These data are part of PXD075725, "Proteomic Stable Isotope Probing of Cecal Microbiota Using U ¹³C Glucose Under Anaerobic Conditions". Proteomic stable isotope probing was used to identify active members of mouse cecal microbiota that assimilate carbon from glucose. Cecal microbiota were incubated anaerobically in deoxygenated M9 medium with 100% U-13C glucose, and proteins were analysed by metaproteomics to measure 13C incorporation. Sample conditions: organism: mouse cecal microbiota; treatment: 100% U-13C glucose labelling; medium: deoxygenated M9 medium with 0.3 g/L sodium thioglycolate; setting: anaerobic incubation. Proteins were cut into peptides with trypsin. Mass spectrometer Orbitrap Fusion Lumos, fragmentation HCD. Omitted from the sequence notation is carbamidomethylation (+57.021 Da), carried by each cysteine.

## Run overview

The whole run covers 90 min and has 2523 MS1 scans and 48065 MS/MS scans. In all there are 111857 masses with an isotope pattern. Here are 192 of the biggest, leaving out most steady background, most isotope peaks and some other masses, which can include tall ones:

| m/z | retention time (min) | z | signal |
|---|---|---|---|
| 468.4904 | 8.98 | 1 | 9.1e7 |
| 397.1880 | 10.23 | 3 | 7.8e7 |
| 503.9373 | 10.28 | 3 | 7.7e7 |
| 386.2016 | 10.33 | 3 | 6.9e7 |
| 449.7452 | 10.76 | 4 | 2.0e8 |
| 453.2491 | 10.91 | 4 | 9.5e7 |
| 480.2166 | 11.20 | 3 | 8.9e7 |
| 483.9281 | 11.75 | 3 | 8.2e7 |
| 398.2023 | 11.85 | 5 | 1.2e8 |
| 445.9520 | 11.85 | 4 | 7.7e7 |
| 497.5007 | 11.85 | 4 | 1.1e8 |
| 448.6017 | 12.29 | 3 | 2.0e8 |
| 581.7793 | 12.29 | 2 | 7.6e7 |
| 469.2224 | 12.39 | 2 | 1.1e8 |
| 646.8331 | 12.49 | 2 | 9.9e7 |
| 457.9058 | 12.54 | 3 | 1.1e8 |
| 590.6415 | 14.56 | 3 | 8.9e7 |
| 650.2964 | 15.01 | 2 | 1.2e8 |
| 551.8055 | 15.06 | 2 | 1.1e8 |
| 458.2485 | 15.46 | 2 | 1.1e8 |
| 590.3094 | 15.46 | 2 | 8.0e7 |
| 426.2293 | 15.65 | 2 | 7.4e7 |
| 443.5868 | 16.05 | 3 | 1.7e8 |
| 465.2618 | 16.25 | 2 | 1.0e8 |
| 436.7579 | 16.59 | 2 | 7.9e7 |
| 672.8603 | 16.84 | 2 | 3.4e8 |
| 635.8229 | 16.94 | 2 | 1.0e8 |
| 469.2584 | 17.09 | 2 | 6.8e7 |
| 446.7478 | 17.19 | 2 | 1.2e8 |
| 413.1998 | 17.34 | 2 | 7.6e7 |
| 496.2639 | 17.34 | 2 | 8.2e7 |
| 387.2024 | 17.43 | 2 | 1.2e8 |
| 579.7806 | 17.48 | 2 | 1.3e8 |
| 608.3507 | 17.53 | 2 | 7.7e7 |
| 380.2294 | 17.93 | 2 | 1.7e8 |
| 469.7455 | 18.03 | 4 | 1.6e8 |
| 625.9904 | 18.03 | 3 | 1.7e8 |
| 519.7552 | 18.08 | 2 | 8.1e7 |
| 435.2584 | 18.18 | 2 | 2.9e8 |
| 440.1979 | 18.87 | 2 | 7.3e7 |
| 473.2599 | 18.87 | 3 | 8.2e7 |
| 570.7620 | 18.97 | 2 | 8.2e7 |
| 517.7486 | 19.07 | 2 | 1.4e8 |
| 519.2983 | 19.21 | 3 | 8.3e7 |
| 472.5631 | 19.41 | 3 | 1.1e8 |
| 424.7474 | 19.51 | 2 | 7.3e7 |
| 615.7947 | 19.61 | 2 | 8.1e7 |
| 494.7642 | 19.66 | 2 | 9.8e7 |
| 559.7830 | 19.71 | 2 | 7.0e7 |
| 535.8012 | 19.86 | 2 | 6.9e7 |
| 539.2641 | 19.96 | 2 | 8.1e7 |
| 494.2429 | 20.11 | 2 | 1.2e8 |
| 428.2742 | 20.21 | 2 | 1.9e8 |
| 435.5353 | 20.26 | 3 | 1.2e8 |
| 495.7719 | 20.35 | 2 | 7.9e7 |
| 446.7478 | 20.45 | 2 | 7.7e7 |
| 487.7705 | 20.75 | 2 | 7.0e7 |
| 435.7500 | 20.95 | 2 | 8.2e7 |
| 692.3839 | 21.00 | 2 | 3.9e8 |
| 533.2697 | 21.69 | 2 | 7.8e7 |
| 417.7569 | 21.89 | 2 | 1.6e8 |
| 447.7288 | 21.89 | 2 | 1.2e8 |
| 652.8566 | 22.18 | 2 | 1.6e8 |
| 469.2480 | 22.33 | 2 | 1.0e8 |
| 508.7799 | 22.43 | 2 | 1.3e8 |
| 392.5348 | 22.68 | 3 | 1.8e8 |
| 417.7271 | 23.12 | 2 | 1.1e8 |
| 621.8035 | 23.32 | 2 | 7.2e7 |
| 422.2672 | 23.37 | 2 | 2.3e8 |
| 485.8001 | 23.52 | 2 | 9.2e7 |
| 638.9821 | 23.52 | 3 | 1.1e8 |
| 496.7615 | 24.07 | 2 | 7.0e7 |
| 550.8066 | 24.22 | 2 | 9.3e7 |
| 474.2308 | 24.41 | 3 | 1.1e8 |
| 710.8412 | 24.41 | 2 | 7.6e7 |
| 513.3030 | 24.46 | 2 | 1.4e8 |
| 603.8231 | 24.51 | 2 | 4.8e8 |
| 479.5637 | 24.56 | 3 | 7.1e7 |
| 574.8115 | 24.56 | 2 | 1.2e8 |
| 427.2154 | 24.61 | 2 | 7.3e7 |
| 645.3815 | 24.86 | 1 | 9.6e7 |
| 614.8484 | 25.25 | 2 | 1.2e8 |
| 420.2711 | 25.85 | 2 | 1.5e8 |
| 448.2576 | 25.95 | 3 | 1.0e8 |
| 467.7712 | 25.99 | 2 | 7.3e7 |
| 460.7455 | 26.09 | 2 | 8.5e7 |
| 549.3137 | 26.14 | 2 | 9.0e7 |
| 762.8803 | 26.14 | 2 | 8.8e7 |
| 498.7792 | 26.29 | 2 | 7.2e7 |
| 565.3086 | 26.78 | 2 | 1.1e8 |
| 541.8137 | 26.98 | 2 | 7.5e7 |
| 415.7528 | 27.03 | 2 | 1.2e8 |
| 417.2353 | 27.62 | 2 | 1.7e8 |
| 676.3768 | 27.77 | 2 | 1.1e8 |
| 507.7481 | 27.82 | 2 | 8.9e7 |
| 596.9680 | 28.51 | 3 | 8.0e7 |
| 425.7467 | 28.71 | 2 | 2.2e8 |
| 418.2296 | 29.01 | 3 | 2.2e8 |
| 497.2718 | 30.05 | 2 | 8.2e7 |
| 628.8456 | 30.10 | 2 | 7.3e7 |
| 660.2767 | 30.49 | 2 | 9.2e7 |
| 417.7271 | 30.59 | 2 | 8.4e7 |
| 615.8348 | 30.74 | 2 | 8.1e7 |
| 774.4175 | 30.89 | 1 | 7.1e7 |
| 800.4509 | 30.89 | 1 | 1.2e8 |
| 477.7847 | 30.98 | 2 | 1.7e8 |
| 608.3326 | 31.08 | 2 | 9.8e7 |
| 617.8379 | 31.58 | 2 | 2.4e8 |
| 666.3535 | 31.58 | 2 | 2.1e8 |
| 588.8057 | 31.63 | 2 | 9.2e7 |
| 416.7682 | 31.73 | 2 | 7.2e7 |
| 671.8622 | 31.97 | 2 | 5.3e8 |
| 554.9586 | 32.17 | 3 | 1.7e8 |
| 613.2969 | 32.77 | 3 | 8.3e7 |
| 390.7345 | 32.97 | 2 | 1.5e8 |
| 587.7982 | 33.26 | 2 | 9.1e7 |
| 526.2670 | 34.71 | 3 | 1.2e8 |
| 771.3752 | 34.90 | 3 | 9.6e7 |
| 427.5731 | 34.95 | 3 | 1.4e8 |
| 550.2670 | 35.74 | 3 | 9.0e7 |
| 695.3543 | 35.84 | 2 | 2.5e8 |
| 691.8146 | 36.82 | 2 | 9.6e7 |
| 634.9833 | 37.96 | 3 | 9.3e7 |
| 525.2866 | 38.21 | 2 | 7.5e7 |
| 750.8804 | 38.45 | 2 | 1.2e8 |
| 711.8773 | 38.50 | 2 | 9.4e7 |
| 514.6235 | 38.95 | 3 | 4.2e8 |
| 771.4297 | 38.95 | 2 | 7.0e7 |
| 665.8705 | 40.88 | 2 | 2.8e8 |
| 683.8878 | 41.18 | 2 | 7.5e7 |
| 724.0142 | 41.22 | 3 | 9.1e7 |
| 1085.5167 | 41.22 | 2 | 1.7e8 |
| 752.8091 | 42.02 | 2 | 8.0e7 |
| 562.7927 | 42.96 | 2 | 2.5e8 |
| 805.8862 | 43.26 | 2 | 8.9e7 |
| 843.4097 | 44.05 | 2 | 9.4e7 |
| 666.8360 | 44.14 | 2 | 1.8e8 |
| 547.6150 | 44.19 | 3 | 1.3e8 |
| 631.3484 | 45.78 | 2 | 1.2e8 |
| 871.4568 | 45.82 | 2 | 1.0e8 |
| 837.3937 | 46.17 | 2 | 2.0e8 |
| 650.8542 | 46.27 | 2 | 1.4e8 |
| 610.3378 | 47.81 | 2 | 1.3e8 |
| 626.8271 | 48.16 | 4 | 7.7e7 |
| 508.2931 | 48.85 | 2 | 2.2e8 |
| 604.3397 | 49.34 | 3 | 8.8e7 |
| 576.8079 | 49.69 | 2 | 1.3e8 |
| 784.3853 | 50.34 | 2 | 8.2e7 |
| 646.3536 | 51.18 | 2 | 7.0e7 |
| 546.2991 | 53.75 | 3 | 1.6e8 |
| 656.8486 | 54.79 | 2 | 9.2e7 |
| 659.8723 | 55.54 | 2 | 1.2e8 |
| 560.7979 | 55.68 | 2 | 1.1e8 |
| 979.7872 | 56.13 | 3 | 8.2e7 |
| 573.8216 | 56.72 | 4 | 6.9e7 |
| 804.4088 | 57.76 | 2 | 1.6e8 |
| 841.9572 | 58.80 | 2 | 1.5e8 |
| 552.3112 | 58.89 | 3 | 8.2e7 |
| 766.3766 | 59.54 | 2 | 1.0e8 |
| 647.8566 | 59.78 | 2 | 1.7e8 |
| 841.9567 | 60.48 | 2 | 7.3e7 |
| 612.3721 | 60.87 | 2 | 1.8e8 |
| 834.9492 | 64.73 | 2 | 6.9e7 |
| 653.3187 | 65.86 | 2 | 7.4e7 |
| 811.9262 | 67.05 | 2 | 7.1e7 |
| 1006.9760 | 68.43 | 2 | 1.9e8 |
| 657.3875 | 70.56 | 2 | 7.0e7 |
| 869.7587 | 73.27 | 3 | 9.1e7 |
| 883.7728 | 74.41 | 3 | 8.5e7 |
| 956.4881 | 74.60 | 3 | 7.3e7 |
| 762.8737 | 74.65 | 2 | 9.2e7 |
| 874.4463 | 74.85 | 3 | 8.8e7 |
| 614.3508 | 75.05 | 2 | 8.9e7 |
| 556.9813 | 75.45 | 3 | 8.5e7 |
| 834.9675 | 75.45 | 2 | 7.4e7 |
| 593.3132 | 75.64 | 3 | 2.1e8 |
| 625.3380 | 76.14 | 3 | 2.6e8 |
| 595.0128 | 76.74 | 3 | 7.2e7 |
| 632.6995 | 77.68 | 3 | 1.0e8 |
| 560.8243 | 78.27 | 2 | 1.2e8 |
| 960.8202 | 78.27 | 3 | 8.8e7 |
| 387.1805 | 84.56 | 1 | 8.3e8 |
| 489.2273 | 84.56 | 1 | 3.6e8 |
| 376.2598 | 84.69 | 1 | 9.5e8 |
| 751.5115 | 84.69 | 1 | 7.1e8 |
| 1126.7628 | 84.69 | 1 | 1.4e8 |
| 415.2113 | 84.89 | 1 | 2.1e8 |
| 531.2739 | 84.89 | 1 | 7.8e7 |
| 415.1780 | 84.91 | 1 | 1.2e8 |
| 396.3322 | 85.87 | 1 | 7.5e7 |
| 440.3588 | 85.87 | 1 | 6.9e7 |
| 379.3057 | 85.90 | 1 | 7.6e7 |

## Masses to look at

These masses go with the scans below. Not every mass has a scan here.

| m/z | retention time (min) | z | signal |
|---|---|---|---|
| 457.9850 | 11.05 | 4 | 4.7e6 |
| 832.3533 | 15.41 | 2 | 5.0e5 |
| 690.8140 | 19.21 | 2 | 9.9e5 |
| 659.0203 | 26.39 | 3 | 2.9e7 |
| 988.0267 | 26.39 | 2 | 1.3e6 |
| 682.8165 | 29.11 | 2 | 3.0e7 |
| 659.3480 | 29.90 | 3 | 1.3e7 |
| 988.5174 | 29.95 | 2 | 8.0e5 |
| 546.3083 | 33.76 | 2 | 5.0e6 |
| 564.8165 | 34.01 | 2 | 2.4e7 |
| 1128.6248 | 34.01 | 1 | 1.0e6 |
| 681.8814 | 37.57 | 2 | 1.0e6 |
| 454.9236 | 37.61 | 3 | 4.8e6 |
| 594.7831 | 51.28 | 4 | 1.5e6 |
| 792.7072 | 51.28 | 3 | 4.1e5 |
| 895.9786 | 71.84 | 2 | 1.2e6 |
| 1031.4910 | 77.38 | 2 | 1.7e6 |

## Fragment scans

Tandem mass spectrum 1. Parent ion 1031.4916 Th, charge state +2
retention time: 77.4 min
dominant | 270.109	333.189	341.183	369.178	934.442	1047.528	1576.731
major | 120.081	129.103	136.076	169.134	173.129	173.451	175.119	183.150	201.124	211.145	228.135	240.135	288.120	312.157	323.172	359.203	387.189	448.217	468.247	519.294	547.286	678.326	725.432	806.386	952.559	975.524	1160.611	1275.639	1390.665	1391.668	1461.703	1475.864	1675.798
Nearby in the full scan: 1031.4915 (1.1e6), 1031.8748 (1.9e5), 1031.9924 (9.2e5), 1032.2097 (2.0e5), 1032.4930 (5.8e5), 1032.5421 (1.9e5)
Identified fragments: 173.129: int TV-CO | 175.119: y1 | 201.124: int TV | 270.109: b3-H2O | 288.120: b3 | 333.189: y3 | 369.178: b4-H2O | 387.189: b4 | 448.217: y4 | 468.247: b5-H2O | 547.286: y5 | 678.326: y6 | 806.386: y7 | 934.442: y8 | 1047.528: y9 | 1160.611: y10 | 1275.639: y11 | 1390.665: y12 | 1391.668: y12+i | 1461.703: y13 | 1576.731: y14 | 1675.798: y15
Top candidate: EGTVVDADDLIQQMVDSAR, probability 0.99

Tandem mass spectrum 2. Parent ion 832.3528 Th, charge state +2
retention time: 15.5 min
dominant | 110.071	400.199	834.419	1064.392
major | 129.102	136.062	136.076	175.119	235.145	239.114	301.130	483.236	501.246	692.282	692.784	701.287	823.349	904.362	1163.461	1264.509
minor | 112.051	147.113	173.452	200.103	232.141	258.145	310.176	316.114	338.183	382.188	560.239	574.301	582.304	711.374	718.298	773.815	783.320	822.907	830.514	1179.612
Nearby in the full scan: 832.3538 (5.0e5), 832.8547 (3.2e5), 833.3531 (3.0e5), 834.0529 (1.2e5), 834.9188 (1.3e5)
Identified fragments: 110.071: immonium H | 136.076: immonium Y | 175.119: y1 | 235.145: a2 | 239.114: int HT | 301.130: int YH | 338.183: y2 | 382.188: b3-H2O | 400.199: b3 | 483.236: b4-H2O | 501.246: b4 | 582.304: b5-H2O | 692.282: y11-H2O^2 | 692.784: y11-H2O^2+i | 701.287: y11^2 | 718.298: y5 | 773.815: y12-H2O^2 | 823.349: precursor-H2O^2 | 904.362: y7 | 1064.392: y8 | 1163.461: b10 | 1264.509: y10
Top candidate: VYHTVCGECGYYR, probability 0.99

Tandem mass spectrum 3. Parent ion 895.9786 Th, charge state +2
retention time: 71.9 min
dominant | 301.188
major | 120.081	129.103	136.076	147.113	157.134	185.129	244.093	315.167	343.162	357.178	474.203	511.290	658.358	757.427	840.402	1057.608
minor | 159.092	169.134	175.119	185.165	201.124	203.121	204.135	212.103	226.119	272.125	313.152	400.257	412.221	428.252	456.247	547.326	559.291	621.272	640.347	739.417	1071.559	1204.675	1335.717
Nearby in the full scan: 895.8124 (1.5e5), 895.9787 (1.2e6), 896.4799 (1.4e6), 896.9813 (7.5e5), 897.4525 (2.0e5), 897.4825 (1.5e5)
Identified fragments: 120.081: immonium F | 129.103: y1-H2O | 147.113: y1 | 157.134: a2 | 185.129: b2 | 201.124: int TV | 204.135: y2 | 212.103: int PN | 244.093: int AGD | 272.125: int GDV | 301.188: y3 | 313.152: int PNT | 315.167: int NTV | 343.162: int AGDV | 357.178: b4 | 400.257: y4 | 412.221: int PNTV | 428.252: a5 | 456.247: b5 | 511.290: int PNTVV | 547.326: y5 | 658.358: int PNTVVF | 1057.608: y10 | 1204.675: y11 | 1335.717: y12
Top candidate: IAGDVMFPNTVVFVPGK, probability 0.99

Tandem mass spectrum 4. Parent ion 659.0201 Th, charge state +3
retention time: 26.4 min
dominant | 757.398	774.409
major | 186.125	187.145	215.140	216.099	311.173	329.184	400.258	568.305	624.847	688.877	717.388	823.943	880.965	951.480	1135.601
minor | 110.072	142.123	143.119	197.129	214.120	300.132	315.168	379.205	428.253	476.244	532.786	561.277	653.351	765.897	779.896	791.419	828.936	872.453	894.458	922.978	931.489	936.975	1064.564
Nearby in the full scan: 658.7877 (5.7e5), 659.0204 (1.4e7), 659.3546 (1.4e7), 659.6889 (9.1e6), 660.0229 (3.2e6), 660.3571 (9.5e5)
Identified fragments: 110.072: immonium H | 186.125: int NV-CO | 187.145: a2 | 197.129: b2-H2O | 214.120: int NV | 215.140: b2 | 216.099: int TN | 300.132: int NGGA | 311.173: b3-H2O | 315.168: int TNV | 329.184: b3 | 379.205: y8^2 | 400.258: a4 | 428.253: b4 | 476.244: y10^2 | 532.786: y11^2 | 561.277: y6 | 568.305: y12^2 | 624.847: y13^2 | 653.351: precursor-NH3^3 | 688.877: y15^2 | 717.388: y16^2 | 757.398: y8 | 765.897: y17-NH3^2 | 774.409: y17^2 | 823.943: y18^2 | 872.453: y19-NH3^2 | 880.965: y19^2 | 894.458: y9 | 922.978: y20-NH3^2 | 931.489: y20^2 | 951.480: y10 | 1064.564: y11 | 1135.601: y12
Top candidate: ITNVNGGAIALGHPVGASGNR, probability 0.99

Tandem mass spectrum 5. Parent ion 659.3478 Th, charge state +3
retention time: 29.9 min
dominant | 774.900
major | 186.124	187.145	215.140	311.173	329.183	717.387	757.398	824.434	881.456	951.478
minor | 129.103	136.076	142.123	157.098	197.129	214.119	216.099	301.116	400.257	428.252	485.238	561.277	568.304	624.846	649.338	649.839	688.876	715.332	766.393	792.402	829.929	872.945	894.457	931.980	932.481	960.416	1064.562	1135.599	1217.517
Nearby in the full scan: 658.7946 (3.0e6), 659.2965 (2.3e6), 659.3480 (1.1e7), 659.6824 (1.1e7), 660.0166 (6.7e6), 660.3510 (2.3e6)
Compared with scan 4, this peptide measures about 0.98 Da heavier. Recurring here: scan 4's y9, y10, y11, y12, y12^2, y13^2, y15^2 and y16^2. Moved by the same mass, divided by the ion's charge: scan 4's y17^2 to 774.900, y18^2 to 824.434, y19^2 to 881.456, y20^2 to 931.980.
Identified fragments: 129.103: int VG-CO | 157.098: int VG | 186.124: int NV-CO | 187.145: a2 | 197.129: b2-H2O | 214.119: int NV | 215.140: b2 | 216.099: int TN | 301.116: int N(+0.98)GGA | 311.173: b3-H2O | 329.183: b3 | 400.257: a4 | 428.252: b4 | 561.277: y6 | 568.304: y12^2 | 624.846: y13^2 | 688.876: y15^2 | 717.387: y16^2 | 757.398: y8 | 766.393: y17-NH3^2 | 774.900: y17^2 | 824.434: y18^2 | 872.945: y19-NH3^2 | 881.456: y19^2 | 894.457: y9 | 931.980: y20^2 | 932.481: y20^2+i | 951.478: y10 | 1064.562: y11 | 1135.599: y12
Top candidate: ITNVN(+0.98)GGAIALGHPVGASGNR, probability 0.99

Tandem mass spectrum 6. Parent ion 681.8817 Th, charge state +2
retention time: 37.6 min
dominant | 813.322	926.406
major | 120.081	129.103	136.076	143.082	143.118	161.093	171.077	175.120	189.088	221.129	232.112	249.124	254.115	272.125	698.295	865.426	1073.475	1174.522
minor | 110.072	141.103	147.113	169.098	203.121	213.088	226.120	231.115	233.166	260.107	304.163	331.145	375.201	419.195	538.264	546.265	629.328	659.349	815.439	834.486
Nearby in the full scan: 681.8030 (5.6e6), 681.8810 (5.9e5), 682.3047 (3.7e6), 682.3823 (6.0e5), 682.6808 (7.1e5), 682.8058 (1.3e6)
Identified fragments: 120.081: immonium F | 175.120: y1 | 203.121: a2 | 231.115: b2 | 834.486: y7
Top candidate: VMNALIDKGFVR, probability 0.90

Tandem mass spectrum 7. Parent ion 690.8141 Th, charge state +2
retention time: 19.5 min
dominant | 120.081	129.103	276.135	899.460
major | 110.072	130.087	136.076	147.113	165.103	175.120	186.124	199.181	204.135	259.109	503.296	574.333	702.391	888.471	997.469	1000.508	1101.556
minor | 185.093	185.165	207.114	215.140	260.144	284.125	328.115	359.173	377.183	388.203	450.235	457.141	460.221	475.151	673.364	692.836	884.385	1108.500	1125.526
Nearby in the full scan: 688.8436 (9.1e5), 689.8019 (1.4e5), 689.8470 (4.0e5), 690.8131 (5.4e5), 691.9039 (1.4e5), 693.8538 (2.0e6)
Identified fragments: 175.120: y1 | 328.115: b3-H2O | 475.151: b4-H2O | 503.296: y5 | 574.333: y6 | 702.391: y7 | 888.471: y8
Top candidate: ESEM(+15.99)WQAGATVR, probability 0.90

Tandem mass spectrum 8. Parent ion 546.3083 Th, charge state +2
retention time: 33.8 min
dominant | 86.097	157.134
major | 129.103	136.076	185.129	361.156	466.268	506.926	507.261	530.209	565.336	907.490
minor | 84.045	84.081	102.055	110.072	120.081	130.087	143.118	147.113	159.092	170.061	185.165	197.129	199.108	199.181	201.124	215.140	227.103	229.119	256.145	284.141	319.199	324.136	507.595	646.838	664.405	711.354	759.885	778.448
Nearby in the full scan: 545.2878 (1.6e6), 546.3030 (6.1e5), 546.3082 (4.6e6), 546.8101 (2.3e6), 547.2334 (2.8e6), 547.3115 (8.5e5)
Identified fragments: 84.045: immonium E-H2O | 84.081: immonium K-NH3 | 86.097: immonium L/I | 102.055: immonium E | 120.081: immonium F | 129.103: y1-H2O | 130.087: y1-NH3 | 147.113: y1 | 157.134: a2 | 185.129: b2 | 201.124: y2-NH3 | 319.199: y3 | 466.268: y4 | 565.336: y5 | 664.405: y6 | 778.448: y7 | 907.490: y8
Top candidate: AIENVVFTAK, probability 0.99

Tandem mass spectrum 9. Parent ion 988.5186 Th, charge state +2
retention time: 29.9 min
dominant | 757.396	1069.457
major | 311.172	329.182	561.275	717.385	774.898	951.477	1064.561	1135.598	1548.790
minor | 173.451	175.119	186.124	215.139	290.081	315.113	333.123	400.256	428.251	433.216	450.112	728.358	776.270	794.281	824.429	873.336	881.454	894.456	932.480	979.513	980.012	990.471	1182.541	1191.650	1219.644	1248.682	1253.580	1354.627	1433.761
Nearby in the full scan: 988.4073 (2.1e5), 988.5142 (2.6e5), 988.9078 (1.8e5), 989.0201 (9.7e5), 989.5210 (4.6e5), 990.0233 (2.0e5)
The same neutral mass as scan 5, at another charge and at about the same time. The peaks in common include that scan's y9, y10, y11, y12, y16^2, y17^2, y18^2 and y19^2.
Identified fragments: 175.119: y1 | 215.139: b2 | 311.172: b3-H2O | 329.182: b3 | 400.256: a4 | 428.251: b4 | 433.216: y4 | 561.275: y6 | 717.385: y16^2 | 728.358: b8 | 757.396: y8 | 774.898: y17^2 | 824.429: y18^2 | 881.454: y19^2 | 894.456: y9 | 951.477: y10 | 979.513: precursor-H2O^2 | 980.012: precursor-NH3^2 | 1064.561: y11 | 1135.598: y12 | 1191.650: a13 | 1219.644: b13 | 1248.682: y13 | 1433.761: y16 | 1548.790: y17
Top candidate: ITNVN(+0.98)GGAIALGHPVGASGNR, probability 0.99

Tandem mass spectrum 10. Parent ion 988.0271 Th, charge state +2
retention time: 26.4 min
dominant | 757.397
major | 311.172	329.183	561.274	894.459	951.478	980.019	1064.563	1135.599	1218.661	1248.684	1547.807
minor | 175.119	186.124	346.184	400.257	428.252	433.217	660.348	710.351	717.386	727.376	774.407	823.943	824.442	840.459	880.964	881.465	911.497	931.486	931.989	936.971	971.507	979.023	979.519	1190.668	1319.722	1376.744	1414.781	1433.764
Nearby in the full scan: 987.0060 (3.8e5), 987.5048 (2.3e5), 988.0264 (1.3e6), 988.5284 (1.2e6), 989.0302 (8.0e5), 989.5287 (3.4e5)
Same neutral mass as scan 4, in a different charge state and at about the same time. Shared peaks include that scan's y10, y11, y12, y16^2, y17^2, y18^2, y19^2 and y20^2.
Identified fragments: 175.119: y1 | 311.172: b3-H2O | 329.183: b3 | 346.184: y3 | 400.257: a4 | 428.252: b4 | 433.217: y4 | 561.274: y6 | 660.348: y7 | 710.351: b8-NH3 | 717.386: y16^2 | 727.376: b8 | 757.397: y8 | 774.407: y17^2 | 823.943: y18^2 | 824.442: y18^2+i | 840.459: b9 | 880.964: y19^2 | 881.465: y19^2+i | 894.459: y9 | 911.497: b10 | 931.486: y20^2 | 931.989: y20^2+i | 951.478: y10 | 979.023: precursor-H2O^2 | 979.519: precursor-NH3^2 | 980.019: precursor-NH3^2+i | 1064.563: y11 | 1135.599: y12 | 1190.668: a13 | 1218.661: b13 | 1248.684: y13 | 1319.722: y14 | 1376.744: y15 | 1414.781: b15 | 1433.764: y16 | 1547.807: y17
Top candidate: ITNVNGGAIALGHPVGASGNR, probability 0.99

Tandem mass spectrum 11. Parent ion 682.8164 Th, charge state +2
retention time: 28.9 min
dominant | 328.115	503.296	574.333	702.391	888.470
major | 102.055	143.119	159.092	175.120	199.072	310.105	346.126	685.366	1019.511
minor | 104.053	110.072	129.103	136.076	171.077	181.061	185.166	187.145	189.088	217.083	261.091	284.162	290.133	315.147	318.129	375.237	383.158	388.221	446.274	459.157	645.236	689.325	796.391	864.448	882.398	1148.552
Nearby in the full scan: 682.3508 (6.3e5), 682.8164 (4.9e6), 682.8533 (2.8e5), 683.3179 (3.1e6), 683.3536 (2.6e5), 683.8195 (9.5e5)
Against scan 7, the neutral mass is about 16.00 Da lighter. Recurring here: that scan's y1, y5, y6, y7 and y8.
Identified fragments: 102.055: a1 | 104.053: immonium M | 159.092: immonium W | 175.120: y1 | 189.088: a2 | 199.072: b2-H2O | 217.083: b2 | 261.091: int EM | 315.147: int WQ | 318.129: a3 | 328.115: b3-H2O | 346.126: b3 | 375.237: y3 | 446.274: y4 | 459.157: b4-H2O | 503.296: y5 | 574.333: y6 | 645.236: b5-H2O | 685.366: y7-NH3 | 702.391: y7 | 888.470: y8 | 1019.511: y9 | 1148.552: y10
Top candidate: ESEMWQAGATVR, probability 0.99

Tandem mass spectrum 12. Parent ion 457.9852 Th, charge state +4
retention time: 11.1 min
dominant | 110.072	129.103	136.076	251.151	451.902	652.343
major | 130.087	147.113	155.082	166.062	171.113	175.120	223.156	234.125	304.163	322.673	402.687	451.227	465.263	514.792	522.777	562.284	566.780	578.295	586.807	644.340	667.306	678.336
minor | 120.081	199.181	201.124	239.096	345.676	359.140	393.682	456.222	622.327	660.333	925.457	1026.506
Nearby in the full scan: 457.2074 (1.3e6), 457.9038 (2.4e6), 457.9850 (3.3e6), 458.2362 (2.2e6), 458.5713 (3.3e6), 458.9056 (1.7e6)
Identified fragments: 110.072: immonium H | 136.076: immonium Y | 175.120: y1 | 304.163: y2 | 322.673: y5^2 | 451.227: y8^2 | 644.340: y5
Top candidate: YKDHGTIIADAPKDER, probability 0.90

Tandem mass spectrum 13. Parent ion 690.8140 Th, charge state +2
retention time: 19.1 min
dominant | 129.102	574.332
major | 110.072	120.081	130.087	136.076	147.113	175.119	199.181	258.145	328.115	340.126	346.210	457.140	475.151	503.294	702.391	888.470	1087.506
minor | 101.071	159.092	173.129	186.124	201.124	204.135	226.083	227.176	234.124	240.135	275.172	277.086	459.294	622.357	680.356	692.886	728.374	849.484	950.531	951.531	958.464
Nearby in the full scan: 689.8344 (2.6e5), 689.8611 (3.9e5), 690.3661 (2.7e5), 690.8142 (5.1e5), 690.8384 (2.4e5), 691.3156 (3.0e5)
Same precursor as scan 7 and at about the same time. The peaks in common include scan 7's y1, y5, y6, y7 and y8.
Identified fragments: 101.071: immonium Q | 159.092: immonium W | 175.119: y1 | 328.115: b3-H2O | 475.151: b4-H2O | 503.294: y5 | 574.332: y6 | 702.391: y7 | 888.470: y8
Top candidate: ESEM(+15.99)WQAGATVR, probability 0.90

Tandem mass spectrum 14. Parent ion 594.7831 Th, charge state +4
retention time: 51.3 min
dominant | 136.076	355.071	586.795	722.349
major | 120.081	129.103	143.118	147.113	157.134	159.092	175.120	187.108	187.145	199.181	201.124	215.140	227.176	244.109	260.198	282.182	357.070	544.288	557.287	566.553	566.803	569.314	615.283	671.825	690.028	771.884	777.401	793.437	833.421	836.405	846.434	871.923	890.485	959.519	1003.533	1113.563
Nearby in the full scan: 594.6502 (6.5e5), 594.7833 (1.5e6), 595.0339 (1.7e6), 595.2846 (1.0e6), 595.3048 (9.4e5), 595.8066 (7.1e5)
Identified fragments: 120.081: immonium F | 136.076: immonium Y | 175.120: y1 | 615.283: y9^2 | 671.825: y10^2 | 722.349: y11^2 | 771.884: y12^2 | 836.405: y13^2 | 871.923: y14^2
Top candidate: AGYNDLAEVTLYDDRDFKDR, probability 0.90

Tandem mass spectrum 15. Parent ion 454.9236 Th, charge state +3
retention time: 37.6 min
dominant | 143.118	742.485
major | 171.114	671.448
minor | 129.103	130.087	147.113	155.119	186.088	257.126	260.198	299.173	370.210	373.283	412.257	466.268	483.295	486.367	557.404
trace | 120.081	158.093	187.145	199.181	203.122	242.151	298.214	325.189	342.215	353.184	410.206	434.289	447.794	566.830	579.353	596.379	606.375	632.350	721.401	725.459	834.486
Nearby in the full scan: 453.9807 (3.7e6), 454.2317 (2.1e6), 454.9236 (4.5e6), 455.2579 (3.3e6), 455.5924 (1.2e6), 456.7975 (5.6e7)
Identified fragments: 120.081: immonium F | 158.093: y1-NH3 | 203.122: a2 | 566.830: y10^2 | 606.375: y5 | 632.350: y11^2 | 721.401: y6 | 834.486: y7
Top candidate: VMNALIDKGFVR, probability 0.90

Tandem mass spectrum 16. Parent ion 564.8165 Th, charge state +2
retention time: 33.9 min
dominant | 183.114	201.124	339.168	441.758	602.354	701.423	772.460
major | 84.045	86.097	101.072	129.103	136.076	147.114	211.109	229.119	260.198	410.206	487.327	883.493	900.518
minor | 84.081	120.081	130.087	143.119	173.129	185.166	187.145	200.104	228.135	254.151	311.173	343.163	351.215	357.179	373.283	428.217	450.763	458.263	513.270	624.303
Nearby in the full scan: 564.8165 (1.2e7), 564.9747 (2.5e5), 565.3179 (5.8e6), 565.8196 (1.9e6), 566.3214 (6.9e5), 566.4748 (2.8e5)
Identified fragments: 84.045: immonium E-H2O | 84.081: immonium K-NH3 | 86.097: immonium L/I | 101.072: immonium Q | 129.103: y1-H2O | 130.087: y1-NH3 | 147.114: y1 | 200.104: int QA | 201.124: a2 | 211.109: b2-H2O | 228.135: int VQ | 229.119: b2 | 260.198: y2 | 339.168: b3-H2O | 343.163: int DNI | 351.215: y6^2 | 357.179: b3 | 373.283: y3 | 410.206: b4-H2O | 428.217: b4 | 441.758: y8-H2O^2 | 450.763: y8^2 | 487.327: y4 | 602.354: y5 | 624.303: b6-H2O | 701.423: y6 | 772.460: y7 | 883.493: y8-NH3 | 900.518: y8
Top candidate: EVQAVDNILK, probability 0.99

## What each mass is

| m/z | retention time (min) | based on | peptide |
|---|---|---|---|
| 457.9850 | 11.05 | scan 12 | YKDHGTIIADAPKDER |
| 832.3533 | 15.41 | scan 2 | VYHTVCGECGYYR |
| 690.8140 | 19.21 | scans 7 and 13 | ESEM(+15.99)WQAGATVR |
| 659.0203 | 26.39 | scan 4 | ITNVNGGAIALGHPVGASGNR |
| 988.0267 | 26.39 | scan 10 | ITNVNGGAIALGHPVGASGNR |
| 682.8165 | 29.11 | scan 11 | ESEMWQAGATVR |
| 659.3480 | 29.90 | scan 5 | ITNVN(+0.98)GGAIALGHPVGASGNR |
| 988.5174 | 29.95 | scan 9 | ITNVN(+0.98)GGAIALGHPVGASGNR |
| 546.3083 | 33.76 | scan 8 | AIENVVFTAK |
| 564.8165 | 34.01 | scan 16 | EVQAVDNILK |
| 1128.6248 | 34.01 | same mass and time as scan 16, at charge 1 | EVQAVDNILK |
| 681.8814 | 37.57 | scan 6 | VMNALIDKGFVR |
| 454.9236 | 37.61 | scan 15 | VMNALIDKGFVR |
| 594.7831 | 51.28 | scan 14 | AGYNDLAEVTLYDDRDFKDR |
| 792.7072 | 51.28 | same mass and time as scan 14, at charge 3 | AGYNDLAEVTLYDDRDFKDR |
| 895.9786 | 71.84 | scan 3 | IAGDVMFPNTVVFVPGK |
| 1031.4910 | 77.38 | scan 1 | EGTVVDADDLIQQMVDSAR |